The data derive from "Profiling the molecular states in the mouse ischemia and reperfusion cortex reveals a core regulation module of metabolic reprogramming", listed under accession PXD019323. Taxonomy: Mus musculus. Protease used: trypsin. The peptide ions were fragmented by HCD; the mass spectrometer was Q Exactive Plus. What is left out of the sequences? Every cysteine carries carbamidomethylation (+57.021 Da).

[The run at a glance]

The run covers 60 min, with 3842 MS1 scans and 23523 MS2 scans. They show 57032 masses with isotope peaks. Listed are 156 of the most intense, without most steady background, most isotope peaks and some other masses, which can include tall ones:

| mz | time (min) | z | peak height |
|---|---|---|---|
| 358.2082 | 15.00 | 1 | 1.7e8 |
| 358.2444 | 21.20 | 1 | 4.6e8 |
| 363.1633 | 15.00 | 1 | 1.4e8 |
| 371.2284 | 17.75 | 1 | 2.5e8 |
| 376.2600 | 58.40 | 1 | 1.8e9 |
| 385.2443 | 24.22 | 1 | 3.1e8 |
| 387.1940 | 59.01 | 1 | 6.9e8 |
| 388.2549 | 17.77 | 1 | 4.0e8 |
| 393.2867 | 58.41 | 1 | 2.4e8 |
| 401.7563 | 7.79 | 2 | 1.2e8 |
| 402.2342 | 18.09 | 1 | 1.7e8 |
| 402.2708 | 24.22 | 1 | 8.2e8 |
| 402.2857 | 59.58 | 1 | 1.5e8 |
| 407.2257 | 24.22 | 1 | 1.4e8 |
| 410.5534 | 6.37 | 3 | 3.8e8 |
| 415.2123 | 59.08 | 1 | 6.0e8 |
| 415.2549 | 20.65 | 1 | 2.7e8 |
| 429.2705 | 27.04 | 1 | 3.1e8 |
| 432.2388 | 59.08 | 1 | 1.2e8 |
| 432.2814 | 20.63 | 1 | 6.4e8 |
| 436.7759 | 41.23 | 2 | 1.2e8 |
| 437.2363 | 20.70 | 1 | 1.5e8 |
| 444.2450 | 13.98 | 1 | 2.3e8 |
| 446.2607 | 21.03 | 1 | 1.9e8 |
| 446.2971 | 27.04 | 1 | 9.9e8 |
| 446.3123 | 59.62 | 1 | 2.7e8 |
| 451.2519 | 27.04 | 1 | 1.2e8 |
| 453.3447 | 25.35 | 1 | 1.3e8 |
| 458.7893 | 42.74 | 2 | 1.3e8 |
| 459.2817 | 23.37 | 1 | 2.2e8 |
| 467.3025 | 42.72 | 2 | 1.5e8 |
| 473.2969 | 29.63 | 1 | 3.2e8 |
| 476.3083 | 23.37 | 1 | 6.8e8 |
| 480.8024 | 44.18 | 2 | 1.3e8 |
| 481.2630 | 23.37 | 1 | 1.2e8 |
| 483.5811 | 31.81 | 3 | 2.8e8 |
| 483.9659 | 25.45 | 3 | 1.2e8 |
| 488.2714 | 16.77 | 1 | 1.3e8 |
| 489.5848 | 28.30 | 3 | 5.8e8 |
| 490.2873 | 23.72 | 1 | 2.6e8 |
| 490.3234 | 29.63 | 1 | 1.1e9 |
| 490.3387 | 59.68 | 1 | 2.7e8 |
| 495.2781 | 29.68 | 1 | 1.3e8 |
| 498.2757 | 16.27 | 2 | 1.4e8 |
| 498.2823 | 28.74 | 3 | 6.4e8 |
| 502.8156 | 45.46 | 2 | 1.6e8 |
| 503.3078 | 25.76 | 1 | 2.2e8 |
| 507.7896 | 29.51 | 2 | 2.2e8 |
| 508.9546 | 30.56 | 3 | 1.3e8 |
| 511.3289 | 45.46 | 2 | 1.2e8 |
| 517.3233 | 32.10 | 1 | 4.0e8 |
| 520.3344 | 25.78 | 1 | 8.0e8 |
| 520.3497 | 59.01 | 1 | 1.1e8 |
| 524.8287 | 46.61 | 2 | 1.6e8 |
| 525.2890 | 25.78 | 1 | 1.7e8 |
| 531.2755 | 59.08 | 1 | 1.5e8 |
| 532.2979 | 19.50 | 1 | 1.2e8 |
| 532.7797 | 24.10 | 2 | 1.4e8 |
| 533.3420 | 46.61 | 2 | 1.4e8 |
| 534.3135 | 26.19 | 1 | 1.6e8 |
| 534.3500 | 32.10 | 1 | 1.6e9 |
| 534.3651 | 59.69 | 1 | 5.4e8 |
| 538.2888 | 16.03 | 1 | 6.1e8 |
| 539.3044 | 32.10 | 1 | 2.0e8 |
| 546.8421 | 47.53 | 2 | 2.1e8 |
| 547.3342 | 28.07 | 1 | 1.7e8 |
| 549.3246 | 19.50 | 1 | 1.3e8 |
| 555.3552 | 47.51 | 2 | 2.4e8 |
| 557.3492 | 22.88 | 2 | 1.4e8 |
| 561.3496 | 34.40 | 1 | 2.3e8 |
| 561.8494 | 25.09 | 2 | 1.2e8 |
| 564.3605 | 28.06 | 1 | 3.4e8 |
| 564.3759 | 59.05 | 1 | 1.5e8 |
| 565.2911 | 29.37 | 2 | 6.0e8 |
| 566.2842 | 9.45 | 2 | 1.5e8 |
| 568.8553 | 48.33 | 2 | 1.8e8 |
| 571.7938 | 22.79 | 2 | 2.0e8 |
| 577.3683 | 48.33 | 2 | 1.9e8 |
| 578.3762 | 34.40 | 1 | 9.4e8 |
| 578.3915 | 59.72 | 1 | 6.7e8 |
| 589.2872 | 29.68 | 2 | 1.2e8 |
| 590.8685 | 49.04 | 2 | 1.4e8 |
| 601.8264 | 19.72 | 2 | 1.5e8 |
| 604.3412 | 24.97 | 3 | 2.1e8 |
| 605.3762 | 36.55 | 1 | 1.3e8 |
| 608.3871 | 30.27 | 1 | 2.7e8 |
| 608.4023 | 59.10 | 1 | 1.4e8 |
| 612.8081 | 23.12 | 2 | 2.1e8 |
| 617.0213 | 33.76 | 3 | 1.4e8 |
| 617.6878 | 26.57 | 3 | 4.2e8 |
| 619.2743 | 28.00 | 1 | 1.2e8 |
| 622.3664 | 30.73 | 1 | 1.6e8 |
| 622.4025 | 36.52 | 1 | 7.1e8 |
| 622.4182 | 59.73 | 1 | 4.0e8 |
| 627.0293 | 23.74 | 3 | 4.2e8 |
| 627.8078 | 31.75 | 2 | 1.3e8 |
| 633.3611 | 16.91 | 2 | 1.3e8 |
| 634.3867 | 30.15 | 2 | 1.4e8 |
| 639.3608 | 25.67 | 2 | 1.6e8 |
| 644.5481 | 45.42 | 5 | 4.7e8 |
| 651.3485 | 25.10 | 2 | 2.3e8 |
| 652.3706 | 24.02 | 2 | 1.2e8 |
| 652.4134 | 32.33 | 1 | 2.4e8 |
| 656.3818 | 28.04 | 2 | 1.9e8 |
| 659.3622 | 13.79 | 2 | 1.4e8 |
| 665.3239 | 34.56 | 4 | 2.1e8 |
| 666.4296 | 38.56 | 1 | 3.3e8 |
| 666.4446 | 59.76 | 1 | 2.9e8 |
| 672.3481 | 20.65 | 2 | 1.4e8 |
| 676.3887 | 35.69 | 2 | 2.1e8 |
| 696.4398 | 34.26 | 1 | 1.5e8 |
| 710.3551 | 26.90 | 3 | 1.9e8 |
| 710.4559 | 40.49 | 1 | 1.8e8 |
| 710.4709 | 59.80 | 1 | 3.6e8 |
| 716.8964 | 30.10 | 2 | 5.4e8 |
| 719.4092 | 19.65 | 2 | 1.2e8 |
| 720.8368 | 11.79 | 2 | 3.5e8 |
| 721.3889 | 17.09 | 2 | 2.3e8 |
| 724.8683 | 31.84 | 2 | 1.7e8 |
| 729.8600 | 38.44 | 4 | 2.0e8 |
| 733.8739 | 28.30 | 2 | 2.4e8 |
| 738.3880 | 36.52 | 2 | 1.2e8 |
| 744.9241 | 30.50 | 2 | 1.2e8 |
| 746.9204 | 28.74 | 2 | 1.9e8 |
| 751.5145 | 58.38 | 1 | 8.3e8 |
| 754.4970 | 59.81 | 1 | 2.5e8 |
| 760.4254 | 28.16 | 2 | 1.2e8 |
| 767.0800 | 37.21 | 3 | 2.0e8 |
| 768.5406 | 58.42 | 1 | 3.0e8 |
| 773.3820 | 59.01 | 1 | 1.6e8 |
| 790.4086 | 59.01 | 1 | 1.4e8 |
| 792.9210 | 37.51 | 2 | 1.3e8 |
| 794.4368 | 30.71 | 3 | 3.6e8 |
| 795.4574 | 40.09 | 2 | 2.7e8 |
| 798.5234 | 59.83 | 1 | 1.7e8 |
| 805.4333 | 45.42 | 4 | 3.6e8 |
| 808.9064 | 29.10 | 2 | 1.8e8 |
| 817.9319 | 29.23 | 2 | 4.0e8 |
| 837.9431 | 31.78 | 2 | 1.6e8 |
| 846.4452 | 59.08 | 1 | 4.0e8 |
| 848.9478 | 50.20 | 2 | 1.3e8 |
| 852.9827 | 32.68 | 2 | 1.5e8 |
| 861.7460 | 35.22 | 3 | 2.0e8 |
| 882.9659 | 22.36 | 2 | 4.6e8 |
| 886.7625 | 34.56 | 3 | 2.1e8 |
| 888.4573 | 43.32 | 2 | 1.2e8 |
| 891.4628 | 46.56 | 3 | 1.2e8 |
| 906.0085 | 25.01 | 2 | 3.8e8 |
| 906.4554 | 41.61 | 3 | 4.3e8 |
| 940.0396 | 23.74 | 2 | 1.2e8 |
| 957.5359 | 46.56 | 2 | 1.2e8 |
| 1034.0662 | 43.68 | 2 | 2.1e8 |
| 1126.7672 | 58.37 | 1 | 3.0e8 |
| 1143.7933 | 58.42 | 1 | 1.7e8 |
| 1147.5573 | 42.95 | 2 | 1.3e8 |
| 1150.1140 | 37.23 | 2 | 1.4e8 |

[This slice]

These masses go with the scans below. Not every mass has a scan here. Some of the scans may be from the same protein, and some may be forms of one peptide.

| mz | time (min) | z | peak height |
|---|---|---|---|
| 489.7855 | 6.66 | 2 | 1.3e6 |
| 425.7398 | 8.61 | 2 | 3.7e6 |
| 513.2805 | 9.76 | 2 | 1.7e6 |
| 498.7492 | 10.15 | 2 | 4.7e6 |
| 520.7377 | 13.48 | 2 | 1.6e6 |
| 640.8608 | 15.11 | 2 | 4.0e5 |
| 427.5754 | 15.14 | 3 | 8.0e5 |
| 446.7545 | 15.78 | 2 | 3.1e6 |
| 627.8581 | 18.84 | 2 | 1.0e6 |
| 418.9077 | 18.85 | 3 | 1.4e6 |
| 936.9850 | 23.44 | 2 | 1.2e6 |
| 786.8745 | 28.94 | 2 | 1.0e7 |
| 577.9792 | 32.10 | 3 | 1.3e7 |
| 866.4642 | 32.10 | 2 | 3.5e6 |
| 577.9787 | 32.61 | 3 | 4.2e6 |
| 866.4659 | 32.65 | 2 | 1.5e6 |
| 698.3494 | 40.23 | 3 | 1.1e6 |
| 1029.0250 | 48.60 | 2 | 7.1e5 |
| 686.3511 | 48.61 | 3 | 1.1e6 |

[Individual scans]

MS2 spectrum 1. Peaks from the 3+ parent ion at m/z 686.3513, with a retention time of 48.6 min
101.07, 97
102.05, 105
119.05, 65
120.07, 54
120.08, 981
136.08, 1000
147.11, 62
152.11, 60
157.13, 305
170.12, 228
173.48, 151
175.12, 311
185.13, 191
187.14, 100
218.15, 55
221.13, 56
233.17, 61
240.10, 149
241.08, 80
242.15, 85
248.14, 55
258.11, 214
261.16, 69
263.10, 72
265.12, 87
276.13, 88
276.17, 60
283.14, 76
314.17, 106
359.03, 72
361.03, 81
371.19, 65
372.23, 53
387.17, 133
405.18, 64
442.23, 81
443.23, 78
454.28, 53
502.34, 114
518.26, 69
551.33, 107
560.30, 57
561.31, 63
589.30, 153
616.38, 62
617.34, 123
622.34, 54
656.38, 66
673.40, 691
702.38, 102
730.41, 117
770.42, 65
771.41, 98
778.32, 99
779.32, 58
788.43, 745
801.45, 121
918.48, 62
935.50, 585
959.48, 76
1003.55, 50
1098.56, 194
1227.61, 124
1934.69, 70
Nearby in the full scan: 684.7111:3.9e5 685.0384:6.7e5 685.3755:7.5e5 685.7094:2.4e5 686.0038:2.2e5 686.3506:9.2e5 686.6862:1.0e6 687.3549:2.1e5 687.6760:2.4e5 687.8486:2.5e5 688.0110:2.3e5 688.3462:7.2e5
Hits:
- ALEQFLQEYFDGNLK(+86.04)R (90%)
Source protein: Protein disulfide-isomerase A3 (Pdia3, P27773)
Fragment ions: {"y1 +R": 175.12, "y3 +LK(+86.04)": 502.34, "y4 +N": 616.38, "y5 +G": 673.40, "y6 +D": 788.43, "y7 +F": 935.50, "y8 +Y": 1098.56, "y9 +E": 1227.61, "b2 +AL": 185.13, "b3 +E": 314.17, "b4 +Q": 442.23, "b5 +F": 589.30, "b6 +L": 702.38, "b8 +QE": 959.48, "y2-17": 372.23, "y5-17": 656.38, "y6-18": 770.42, "y6-17": 771.41, "y7-17": 918.48, "a2": 157.13, "a5": 561.31, "FL-28 internal": 233.17, "EQ-18 internal": 240.10, "LQ internal": 242.15, "QF-28 internal": 248.14, "EQ internal": 258.11, "FL internal": 261.16, "FD internal": 263.10, "QF internal": 276.13, "LEQ internal": 371.19, "EQF-18 internal": 387.17, "EQF internal": 405.18, "LEQF internal": 518.26, "immonium Q": 101.07, "immonium E": 102.05, "immonium F": 120.08, "immonium Y": 136.08}

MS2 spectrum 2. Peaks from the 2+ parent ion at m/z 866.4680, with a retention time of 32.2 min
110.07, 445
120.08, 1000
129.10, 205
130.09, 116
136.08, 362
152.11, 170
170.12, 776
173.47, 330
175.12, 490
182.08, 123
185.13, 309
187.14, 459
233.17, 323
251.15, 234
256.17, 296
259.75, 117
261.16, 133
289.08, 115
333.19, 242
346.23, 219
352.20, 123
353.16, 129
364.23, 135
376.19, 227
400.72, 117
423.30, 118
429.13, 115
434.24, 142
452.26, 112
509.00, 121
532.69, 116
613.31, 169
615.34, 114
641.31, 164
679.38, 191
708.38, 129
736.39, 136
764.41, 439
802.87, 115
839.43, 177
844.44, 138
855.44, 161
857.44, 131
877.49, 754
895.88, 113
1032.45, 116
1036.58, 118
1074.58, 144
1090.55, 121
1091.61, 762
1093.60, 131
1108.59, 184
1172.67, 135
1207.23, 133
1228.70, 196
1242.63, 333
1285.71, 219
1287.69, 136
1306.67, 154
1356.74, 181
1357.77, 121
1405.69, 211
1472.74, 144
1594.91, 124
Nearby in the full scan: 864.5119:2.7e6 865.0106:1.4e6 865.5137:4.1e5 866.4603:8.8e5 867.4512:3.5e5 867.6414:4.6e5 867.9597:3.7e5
Hits:
- FLDAGHK(+86.04)LNFAVASR (90%)
Source protein: Protein disulfide-isomerase A3 (Pdia3, P27773)
Fragment ions: {"y1 +R": 175.12, "y3 +AS": 333.19, "y7": 764.41, "y8 +L": 877.49, "y9 +K(+86.04)": 1091.61, "y10 +H": 1228.70, "y11 +G": 1285.71, "y12 +A": 1356.74, "y13(2+) +D": 736.39, "b2 +FL": 261.16, "b3 +D": 376.19, "b6 +AGH": 641.31, "b7 +K(+86.04)": 855.44, "y9-17": 1074.58, "a2": 233.17, "HK(+86.04) internal": 352.20, "immonium H": 110.07, "immonium F": 120.08}

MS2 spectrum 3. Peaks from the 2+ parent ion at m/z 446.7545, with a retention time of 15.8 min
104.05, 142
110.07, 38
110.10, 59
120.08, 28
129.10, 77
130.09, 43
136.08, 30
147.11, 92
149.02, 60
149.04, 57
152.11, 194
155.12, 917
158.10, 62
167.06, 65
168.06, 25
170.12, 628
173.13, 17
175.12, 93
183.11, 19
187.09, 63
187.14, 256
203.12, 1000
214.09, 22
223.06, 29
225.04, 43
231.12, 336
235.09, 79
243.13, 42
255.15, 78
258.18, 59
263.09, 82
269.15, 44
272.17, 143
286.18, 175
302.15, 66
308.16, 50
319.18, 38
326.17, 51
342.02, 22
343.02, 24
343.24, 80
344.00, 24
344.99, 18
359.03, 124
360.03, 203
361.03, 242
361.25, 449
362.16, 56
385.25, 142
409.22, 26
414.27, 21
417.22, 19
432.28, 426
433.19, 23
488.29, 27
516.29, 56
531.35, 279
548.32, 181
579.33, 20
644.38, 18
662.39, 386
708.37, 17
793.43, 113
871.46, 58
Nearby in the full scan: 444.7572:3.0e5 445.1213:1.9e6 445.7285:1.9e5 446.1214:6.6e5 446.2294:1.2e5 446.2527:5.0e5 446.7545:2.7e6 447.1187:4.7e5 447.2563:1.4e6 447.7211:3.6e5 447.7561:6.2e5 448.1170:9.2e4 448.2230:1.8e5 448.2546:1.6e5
Hits:
- VMMVAK(+86.04)K (90%)
Source protein: Protein disulfide-isomerase A3 (Pdia3, P27773)
Fragment ions: {"y1 +K": 147.11, "y2 +K(+86.04)": 361.25, "y3 +A": 432.28, "y4 +V": 531.35, "y5 +M": 662.39, "y6 +M": 793.43, "b2 +VM": 231.12, "b3 +M": 362.16, "y1-18": 129.10, "y1-17": 130.09, "y2-18": 343.24, "y3-18": 414.27, "a2": 203.12, "MVA internal": 302.15, "MMVA internal": 433.19, "MVAK(+86.04) internal": 516.29, "immonium M": 104.05}

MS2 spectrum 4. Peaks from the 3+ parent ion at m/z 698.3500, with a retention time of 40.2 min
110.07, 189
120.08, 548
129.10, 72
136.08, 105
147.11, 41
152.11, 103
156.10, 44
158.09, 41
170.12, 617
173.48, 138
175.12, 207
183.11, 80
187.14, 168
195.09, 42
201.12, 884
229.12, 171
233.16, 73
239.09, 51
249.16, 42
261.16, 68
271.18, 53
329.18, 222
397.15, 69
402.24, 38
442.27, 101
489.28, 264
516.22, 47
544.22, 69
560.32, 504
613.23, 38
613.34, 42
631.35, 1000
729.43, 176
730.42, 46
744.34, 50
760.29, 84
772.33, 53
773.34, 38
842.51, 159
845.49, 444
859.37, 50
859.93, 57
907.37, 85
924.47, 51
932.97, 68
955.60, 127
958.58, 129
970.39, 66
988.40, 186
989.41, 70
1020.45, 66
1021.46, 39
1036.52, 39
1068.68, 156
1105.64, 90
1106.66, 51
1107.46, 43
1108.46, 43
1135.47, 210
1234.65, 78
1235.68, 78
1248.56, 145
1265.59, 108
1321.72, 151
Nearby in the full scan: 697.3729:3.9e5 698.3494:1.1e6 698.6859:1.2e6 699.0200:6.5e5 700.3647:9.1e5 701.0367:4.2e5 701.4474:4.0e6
Hits:
- DLFSDGHSEFLK(+86.04)AASNLR (90%)
Source protein: Protein disulfide-isomerase A3 (Pdia3, P27773)
Fragment ions: {"y1 +R": 175.12, "y3 +NL": 402.24, "y4 +S": 489.28, "y5 +A": 560.32, "y6 +A": 631.35, "y7 +K(+86.04)": 845.49, "y8 +L": 958.58, "y9 +F": 1105.64, "y11 +SE": 1321.72, "y16(2+)": 932.97, "b2 +DL": 229.12, "b7": 772.33, "b8 +S": 859.37, "b9 +E": 988.40, "b10 +F": 1135.47, "b11 +L": 1248.56, "y1-17": 158.09, "y2-17": 271.18, "y6-18": 613.34, "b9-18": 970.39, "a2": 201.12, "a7": 744.34, "GH internal": 195.09, "LF-28 internal": 233.16, "LF internal": 261.16, "SDGH internal": 397.15, "immonium H": 110.07, "immonium F": 120.08}

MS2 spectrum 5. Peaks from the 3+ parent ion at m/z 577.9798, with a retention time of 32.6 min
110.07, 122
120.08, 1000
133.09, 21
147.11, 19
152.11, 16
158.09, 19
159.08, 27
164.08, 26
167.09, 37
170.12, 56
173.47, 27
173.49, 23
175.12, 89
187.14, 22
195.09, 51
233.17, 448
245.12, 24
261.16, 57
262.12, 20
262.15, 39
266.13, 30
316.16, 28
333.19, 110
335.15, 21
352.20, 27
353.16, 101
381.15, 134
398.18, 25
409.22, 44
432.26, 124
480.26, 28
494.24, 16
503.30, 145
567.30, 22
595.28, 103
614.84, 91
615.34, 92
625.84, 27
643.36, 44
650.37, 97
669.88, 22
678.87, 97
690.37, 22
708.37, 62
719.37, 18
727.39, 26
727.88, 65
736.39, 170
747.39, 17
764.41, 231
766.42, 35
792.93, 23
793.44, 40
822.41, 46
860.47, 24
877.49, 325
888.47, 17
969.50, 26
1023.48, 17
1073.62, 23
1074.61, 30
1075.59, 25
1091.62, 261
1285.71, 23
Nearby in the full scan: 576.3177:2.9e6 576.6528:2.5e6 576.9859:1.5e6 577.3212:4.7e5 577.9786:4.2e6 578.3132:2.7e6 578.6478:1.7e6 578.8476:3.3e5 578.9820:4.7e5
The same neutral mass as scan 2, at another charge and at about the same time. Recurring here: scan 2's b2, y1, y3, y7, y8, y9, y11 and y13(2+).
Hits:
- FLDAGHK(+86.04)LNFAVASR (90%)
Source protein: Protein disulfide-isomerase A3 (Pdia3, P27773)
Fragment ions: {"y1 +R": 175.12, "y2 +S": 262.15, "y3 +A": 333.19, "y4 +V": 432.26, "y5 +A": 503.30, "y6 +F": 650.37, "y7 +N": 764.41, "y8 +L": 877.49, "y9 +K(+86.04)": 1091.62, "y10(2+) +H": 614.84, "y11 +G": 1285.71, "y11(2+)": 643.36, "y12(2+) +A": 678.87, "y13(2+) +D": 736.39, "y14(2+) +L": 792.93, "b2 +FL": 261.16, "y1-17": 158.09, "y2-17": 245.12, "y3-17": 316.16, "y7-17": 747.39, "y8-17": 860.47, "y9-18": 1073.62, "y9-17": 1074.61, "y13-17(2+)": 727.88, "b13-17(2+)": 727.39, "a2": 233.17, "AS internal": 159.08, "GH-28 internal": 167.09, "GH internal": 195.09, "NF internal": 262.12, "AGH internal": 266.13, "HK(+86.04) internal": 352.20, "DAGH internal": 381.15, "GHK(+86.04) internal": 409.22, "AGHK(+86.04) internal": 480.26, "immonium H": 110.07, "immonium F": 120.08, "y10(2+) 13C": 615.34, "y14(2+) 13C": 793.44}

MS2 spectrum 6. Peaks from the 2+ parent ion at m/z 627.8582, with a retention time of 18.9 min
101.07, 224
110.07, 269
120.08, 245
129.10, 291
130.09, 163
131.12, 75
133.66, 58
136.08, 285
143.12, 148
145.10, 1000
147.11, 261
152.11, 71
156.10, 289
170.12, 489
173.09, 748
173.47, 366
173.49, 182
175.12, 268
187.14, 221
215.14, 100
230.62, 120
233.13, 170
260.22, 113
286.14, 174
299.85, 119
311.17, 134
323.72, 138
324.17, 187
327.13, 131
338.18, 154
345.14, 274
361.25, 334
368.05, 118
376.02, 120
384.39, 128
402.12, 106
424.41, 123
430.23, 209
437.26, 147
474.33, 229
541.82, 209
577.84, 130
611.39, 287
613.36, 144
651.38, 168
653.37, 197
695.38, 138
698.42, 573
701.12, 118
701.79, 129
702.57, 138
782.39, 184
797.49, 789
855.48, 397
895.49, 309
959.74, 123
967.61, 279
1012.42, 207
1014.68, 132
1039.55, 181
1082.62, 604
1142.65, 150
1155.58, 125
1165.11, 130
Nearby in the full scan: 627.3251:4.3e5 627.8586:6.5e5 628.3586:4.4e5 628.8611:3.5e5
Hits:
- TADGIVSHLK(+86.04)K (90%)
Source protein: Protein disulfide-isomerase A3 (Pdia3, P27773)
Fragment ions: {"y1 +K": 147.11, "y2 +K(+86.04)": 361.25, "y3 +L": 474.33, "y4 +H": 611.39, "y5 +S": 698.42, "y6 +V": 797.49, "y8 +GI": 967.61, "y9 +D": 1082.62, "y9(2+)": 541.82, "b2 +TA": 173.09, "b4 +DG": 345.14, "y1-18": 129.10, "y1-17": 130.09, "b4-18": 327.13, "a2": 145.10, "DGI internal": 286.14, "VSH internal": 324.17, "SHL internal": 338.18, "immonium H": 110.07}

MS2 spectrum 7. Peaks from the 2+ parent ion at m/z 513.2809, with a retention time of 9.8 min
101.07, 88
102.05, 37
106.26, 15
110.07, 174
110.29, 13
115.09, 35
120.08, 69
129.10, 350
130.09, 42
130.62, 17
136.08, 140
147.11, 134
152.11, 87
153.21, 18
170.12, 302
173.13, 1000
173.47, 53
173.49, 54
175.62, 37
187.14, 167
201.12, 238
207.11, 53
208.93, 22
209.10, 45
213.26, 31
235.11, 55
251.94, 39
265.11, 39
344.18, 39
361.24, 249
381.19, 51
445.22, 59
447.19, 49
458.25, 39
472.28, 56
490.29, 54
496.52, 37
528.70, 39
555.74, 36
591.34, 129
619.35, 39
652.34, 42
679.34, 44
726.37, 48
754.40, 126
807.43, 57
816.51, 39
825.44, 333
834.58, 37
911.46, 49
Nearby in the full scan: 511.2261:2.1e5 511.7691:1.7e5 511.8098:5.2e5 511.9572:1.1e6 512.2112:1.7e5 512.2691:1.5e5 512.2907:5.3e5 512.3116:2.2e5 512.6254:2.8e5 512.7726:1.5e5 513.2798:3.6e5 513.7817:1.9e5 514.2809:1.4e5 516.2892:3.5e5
Hits:
- TVAYTEK(+86.04)K (90%)
Source protein: Protein disulfide-isomerase A3 (Pdia3, P27773)
Fragment ions: {"y1 +K": 147.11, "y2 +K(+86.04)": 361.24, "y3 +E": 490.29, "y4 +T": 591.34, "y5 +Y": 754.40, "y6 +A": 825.44, "b2 +TV": 201.12, "y1-18": 129.10, "y1-17": 130.09, "y3-18": 472.28, "y6-18": 807.43, "a2": 173.13, "AY-28 internal": 207.11, "AY internal": 235.11, "EK(+86.04) internal": 344.18, "immonium E": 102.05, "immonium Y": 136.08}

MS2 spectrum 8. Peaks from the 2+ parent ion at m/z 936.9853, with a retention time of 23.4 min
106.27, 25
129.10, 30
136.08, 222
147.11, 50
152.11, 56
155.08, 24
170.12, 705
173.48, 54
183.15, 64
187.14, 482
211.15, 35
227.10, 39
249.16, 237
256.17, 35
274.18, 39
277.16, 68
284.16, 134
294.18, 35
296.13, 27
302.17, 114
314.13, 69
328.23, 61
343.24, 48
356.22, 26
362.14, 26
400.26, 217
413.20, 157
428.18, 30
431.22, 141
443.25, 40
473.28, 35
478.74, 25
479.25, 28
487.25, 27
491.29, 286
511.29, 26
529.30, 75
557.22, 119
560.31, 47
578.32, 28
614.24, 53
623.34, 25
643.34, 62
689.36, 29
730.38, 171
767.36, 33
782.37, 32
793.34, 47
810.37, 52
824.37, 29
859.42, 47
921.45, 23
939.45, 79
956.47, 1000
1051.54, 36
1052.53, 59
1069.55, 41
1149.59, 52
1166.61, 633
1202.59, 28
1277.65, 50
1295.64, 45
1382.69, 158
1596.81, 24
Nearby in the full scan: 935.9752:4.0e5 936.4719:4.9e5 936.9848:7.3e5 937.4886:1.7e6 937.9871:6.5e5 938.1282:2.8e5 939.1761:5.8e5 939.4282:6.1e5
Hits:
- YLK(+86.04)SEPIPESNEGPVK (90%)
Source protein: Protein disulfide-isomerase A3 (Pdia3, P27773)
Fragment ions: {"y1 +K": 147.11, "y3 +PV": 343.24, "y4 +G": 400.26, "y5 +E": 529.30, "y6 +N": 643.34, "y7 +S": 730.38, "y8 +E": 859.42, "y9 +P": 956.47, "y9(2+)": 478.74, "y10 +I": 1069.55, "y11 +P": 1166.61, "y12 +E": 1295.64, "y13 +S": 1382.69, "y14 +K(+86.04)": 1596.81, "b2 +YL": 277.16, "b3 +K(+86.04)": 491.29, "b4 +S": 578.32, "y1-18": 129.10, "y5-18": 511.29, "y9-17": 939.45, "y10-18": 1051.54, "y10-17": 1052.53, "y11-17": 1149.59, "y12-18": 1277.65, "b3-18": 473.28, "b4-18": 560.31, "b5-18": 689.36, "a2": 249.16, "GP internal": 155.08, "PI-28 internal": 183.15, "PI internal": 211.15, "EP internal": 227.10, "K(+86.04)S-28 internal": 274.18, "K(+86.04)S-18 internal": 284.16, "SEP-18 internal": 296.13, "K(+86.04)S internal": 302.17, "SEP internal": 314.13, "LK(+86.04) internal": 328.23, "K(+86.04)SE-18 internal": 413.20, "PESN internal": 428.18, "K(+86.04)SE internal": 431.22, "PESNE internal": 557.22, "PESNEG internal": 614.24, "immonium Y": 136.08, "y9(2+) 13C": 479.25}

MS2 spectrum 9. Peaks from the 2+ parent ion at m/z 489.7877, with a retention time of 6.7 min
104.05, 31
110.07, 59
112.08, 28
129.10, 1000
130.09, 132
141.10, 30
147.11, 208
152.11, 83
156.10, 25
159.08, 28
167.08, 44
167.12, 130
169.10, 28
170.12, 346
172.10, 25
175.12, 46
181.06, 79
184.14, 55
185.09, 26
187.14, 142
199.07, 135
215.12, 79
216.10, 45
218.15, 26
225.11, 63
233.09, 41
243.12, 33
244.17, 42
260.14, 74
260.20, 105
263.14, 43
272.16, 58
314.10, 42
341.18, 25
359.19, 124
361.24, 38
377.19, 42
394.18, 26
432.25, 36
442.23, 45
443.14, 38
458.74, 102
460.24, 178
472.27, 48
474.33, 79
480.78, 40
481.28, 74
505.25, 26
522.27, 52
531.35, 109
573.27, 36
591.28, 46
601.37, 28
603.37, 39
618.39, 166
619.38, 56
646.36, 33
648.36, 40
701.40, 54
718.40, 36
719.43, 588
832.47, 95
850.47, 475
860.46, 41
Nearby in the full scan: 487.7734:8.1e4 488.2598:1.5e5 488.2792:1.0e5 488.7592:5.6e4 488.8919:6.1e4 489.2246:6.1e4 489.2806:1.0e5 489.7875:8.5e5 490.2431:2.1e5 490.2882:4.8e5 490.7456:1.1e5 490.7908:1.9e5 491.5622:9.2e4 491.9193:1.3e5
Hits:
- KMTSGK(+86.04)IK (90%)
Source protein: Protein disulfide-isomerase A3 (Pdia3, P27773)
Fragment ions: {"y1 +K": 147.11, "y2 +I": 260.20, "y3 +K(+86.04)": 474.33, "y4 +G": 531.35, "y5 +S": 618.39, "y6 +T": 719.43, "y7 +M": 850.47, "b2 +KM": 260.14, "b5 +TSG": 505.25, "b7 +K(+86.04)I": 832.47, "y1-18": 129.10, "y1-17": 130.09, "b2-17": 243.12, "prec-18(2+)": 480.78, "prec-17(2+)": 481.28, "SGK(+86.04)-18 internal": 341.18, "SGK(+86.04) internal": 359.19, "TSGK(+86.04) internal": 460.24, "immonium M": 104.05}

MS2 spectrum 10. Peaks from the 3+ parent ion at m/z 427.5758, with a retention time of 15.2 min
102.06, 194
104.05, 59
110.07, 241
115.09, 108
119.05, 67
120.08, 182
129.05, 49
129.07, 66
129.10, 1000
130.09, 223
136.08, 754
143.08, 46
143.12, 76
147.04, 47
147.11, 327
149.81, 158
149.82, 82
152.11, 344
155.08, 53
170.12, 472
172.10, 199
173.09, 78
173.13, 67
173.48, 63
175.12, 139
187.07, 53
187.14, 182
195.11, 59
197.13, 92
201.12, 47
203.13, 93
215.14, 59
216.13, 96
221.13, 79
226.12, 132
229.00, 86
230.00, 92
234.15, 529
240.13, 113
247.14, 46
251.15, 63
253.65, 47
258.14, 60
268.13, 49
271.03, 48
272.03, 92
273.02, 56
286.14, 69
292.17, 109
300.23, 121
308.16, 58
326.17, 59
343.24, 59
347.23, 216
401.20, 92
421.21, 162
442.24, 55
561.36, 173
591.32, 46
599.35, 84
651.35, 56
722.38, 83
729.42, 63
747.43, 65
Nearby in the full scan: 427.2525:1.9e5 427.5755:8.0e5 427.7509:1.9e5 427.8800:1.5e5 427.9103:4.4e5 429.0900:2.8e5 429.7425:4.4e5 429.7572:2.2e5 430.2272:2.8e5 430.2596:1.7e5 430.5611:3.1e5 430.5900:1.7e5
Hits:
- YKELGEK(+86.04)LSK (90%)
Source protein: Protein disulfide-isomerase A3 (Pdia3, P27773)
Fragment ions: {"y1 +K": 147.11, "y2 +S": 234.15, "y3 +L": 347.23, "y4 +K(+86.04)": 561.36, "y6 +GE": 747.43, "b2 +YK": 292.17, "b3 +E": 421.21, "b5 +LG": 591.32, "y1-18": 129.10, "y1-17": 130.09, "y2-18": 216.13, "y6-18": 729.42, "GEK(+86.04) internal": 401.20, "immonium E": 102.06, "immonium Y": 136.08}

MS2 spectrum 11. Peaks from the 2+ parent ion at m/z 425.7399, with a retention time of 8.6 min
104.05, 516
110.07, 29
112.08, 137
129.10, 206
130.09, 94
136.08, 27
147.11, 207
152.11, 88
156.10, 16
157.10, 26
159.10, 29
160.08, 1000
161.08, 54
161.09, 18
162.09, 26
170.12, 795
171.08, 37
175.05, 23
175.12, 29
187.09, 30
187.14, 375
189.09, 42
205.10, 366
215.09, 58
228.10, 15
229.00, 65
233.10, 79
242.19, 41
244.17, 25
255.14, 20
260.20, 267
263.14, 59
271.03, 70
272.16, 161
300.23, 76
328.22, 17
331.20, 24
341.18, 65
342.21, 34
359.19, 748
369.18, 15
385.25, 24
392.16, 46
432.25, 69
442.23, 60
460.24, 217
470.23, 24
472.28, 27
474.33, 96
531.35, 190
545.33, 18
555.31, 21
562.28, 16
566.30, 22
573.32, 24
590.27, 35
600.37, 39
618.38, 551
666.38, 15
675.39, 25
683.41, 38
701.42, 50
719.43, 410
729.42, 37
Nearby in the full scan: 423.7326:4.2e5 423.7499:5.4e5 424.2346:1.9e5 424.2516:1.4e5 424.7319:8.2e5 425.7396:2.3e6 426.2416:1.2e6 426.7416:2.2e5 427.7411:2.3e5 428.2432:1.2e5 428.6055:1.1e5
Relative to scan 9, this peptide measures about 128.10 Da lighter. Recurring here: scan 9's y1, y2, y3, y4, y5 and y6.
Hits:
- MTSGK(+86.04)IK (90%)
Source protein: Protein disulfide-isomerase A3 (Pdia3, P27773)
Fragment ions: {"y1 +K": 147.11, "y2 +I": 260.20, "y3 +K(+86.04)": 474.33, "y4 +G": 531.35, "y5 +S": 618.38, "y6 +T": 719.43, "b2 +MT": 233.10, "y1-18": 129.10, "y1-17": 130.09, "y2-18": 242.19, "y5-18": 600.37, "y6-18": 701.42, "b2-18": 215.09, "a2": 205.10, "SGK(+86.04)-18 internal": 341.18, "SGK(+86.04) internal": 359.19, "GK(+86.04)I internal": 385.25, "TSGK(+86.04) internal": 460.24, "SGK(+86.04)I internal": 472.28, "immonium M": 104.05}

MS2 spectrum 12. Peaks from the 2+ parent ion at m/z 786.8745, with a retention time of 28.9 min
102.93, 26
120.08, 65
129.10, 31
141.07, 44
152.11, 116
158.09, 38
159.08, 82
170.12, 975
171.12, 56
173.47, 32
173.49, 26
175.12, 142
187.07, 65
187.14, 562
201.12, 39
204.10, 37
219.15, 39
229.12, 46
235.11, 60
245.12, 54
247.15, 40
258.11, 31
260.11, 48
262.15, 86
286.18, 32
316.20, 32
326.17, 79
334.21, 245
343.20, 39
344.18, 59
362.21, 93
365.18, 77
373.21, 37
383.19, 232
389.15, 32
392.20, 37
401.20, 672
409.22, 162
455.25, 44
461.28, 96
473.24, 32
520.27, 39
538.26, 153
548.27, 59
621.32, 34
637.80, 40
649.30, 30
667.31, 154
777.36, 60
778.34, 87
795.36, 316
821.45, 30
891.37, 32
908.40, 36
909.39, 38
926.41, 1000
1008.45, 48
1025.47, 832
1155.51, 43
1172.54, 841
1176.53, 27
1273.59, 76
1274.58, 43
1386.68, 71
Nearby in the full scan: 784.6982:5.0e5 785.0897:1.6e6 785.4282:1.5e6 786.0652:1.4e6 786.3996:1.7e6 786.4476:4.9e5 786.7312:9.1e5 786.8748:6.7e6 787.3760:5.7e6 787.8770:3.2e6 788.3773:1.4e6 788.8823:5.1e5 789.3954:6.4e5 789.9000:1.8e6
Hits:
- GEK(+86.04)FVMQEEFSR (90%)
Source protein: Protein disulfide-isomerase A3 (Pdia3, P27773)
Fragment ions: {"y1 +R": 175.12, "y2 +S": 262.15, "y3 +F": 409.22, "y4 +E": 538.26, "y5 +E": 667.31, "y6 +Q": 795.36, "y7 +M": 926.41, "y8 +V": 1025.47, "y9 +F": 1172.54, "y10 +K(+86.04)": 1386.68, "b2 +GE": 187.07, "b3 +K(+86.04)": 401.20, "b4 +F": 548.27, "y1-17": 158.09, "y2-17": 245.12, "y3-17": 392.20, "y5-18": 649.30, "y6-18": 777.36, "y6-17": 778.34, "y7-18": 908.40, "y8-17": 1008.45, "y9-17": 1155.51, "b3-18": 383.19, "a2": 159.08, "a3": 373.21, "FV-28 internal": 219.15, "FS internal": 235.11, "FV internal": 247.15, "QE internal": 258.11, "MQ internal": 260.11, "EK(+86.04)-18 internal": 326.17, "K(+86.04)F-28 internal": 334.21, "EK(+86.04) internal": 344.18, "K(+86.04)F internal": 362.21, "MQE internal": 389.15, "K(+86.04)FV internal": 461.28, "immonium F": 120.08}

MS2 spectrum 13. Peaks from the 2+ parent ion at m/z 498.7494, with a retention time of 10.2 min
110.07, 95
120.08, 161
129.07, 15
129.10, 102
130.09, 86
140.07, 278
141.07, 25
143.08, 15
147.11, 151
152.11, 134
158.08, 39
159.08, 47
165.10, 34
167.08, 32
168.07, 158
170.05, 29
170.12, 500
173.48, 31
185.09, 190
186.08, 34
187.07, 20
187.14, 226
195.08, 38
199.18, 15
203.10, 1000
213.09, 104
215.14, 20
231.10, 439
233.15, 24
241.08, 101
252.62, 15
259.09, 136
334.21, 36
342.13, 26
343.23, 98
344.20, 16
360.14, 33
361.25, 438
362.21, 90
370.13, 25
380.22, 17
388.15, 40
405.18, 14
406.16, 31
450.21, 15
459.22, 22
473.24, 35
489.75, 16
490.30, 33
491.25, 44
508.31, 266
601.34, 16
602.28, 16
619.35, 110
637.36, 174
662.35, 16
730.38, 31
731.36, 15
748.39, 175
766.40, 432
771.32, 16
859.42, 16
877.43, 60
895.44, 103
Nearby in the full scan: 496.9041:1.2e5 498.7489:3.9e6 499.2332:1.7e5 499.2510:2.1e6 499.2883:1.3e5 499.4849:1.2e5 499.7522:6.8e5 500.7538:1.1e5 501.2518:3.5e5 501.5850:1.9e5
Hits:
- TEEEFK(+86.04)K (90%)
Source protein: Protein disulfide-isomerase A3 (Pdia3, P27773)
Fragment ions: {"y1 +K": 147.11, "y2 +K(+86.04)": 361.25, "y3 +F": 508.31, "y4 +E": 637.36, "y5 +E": 766.40, "y6 +E": 895.44, "b2 +TE": 231.10, "b3 +E": 360.14, "y1-18": 129.10, "y1-17": 130.09, "y2-18": 343.23, "y3-18": 490.30, "y4-18": 619.35, "y5-18": 748.39, "y6-18": 877.43, "b2-18": 213.09, "b3-18": 342.13, "a2": 203.10, "prec-18(2+)": 489.75, "EE-18 internal": 241.08, "EE internal": 259.09, "FK(+86.04)-28 internal": 334.21, "FK(+86.04) internal": 362.21, "EEF internal": 406.16, "immonium F": 120.08}

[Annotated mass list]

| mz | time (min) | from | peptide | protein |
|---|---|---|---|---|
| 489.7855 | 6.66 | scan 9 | KMTSGK(+86.04)IK | Pdia3 |
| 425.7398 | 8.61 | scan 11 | MTSGK(+86.04)IK | Pdia3 |
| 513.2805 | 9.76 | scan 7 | TVAYTEK(+86.04)K | Pdia3 |
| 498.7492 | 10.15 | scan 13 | TEEEFK(+86.04)K | Pdia3 |
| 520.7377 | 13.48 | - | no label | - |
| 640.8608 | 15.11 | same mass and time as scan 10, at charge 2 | YKELGEK(+86.04)LSK | Pdia3 |
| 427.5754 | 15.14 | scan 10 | YKELGEK(+86.04)LSK | Pdia3 |
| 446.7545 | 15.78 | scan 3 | VMMVAK(+86.04)K | Pdia3 |
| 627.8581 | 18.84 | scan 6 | TADGIVSHLK(+86.04)K | Pdia3 |
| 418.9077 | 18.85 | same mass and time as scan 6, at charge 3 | TADGIVSHLK(+86.04)K | Pdia3 |
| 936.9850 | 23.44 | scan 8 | YLK(+86.04)SEPIPESNEGPVK | Pdia3 |
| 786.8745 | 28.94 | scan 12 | GEK(+86.04)FVMQEEFSR | Pdia3 |
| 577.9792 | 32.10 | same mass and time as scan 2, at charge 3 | FLDAGHK(+86.04)LNFAVASR | Pdia3 |
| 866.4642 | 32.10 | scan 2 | FLDAGHK(+86.04)LNFAVASR | Pdia3 |
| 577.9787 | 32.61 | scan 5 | FLDAGHK(+86.04)LNFAVASR | Pdia3 |
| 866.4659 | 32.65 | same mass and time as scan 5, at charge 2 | FLDAGHK(+86.04)LNFAVASR | Pdia3 |
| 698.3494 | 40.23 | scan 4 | DLFSDGHSEFLK(+86.04)AASNLR | Pdia3 |
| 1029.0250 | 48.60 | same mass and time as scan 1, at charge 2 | ALEQFLQEYFDGNLK(+86.04)R | Pdia3 |
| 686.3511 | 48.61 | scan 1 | ALEQFLQEYFDGNLK(+86.04)R | Pdia3 |

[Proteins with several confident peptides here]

- Scans 1, 2, 3, 4, 5, 6, 7, 8, 9, 10, 11, 12 and 13: 12 peptides of Protein disulfide-isomerase A3 (Pdia3, P27773). These scans cover residues 120-130, 141-147, 162-179, 219-233, 283-304, 333-344, 348-379 and 416-425 of its 505 residues.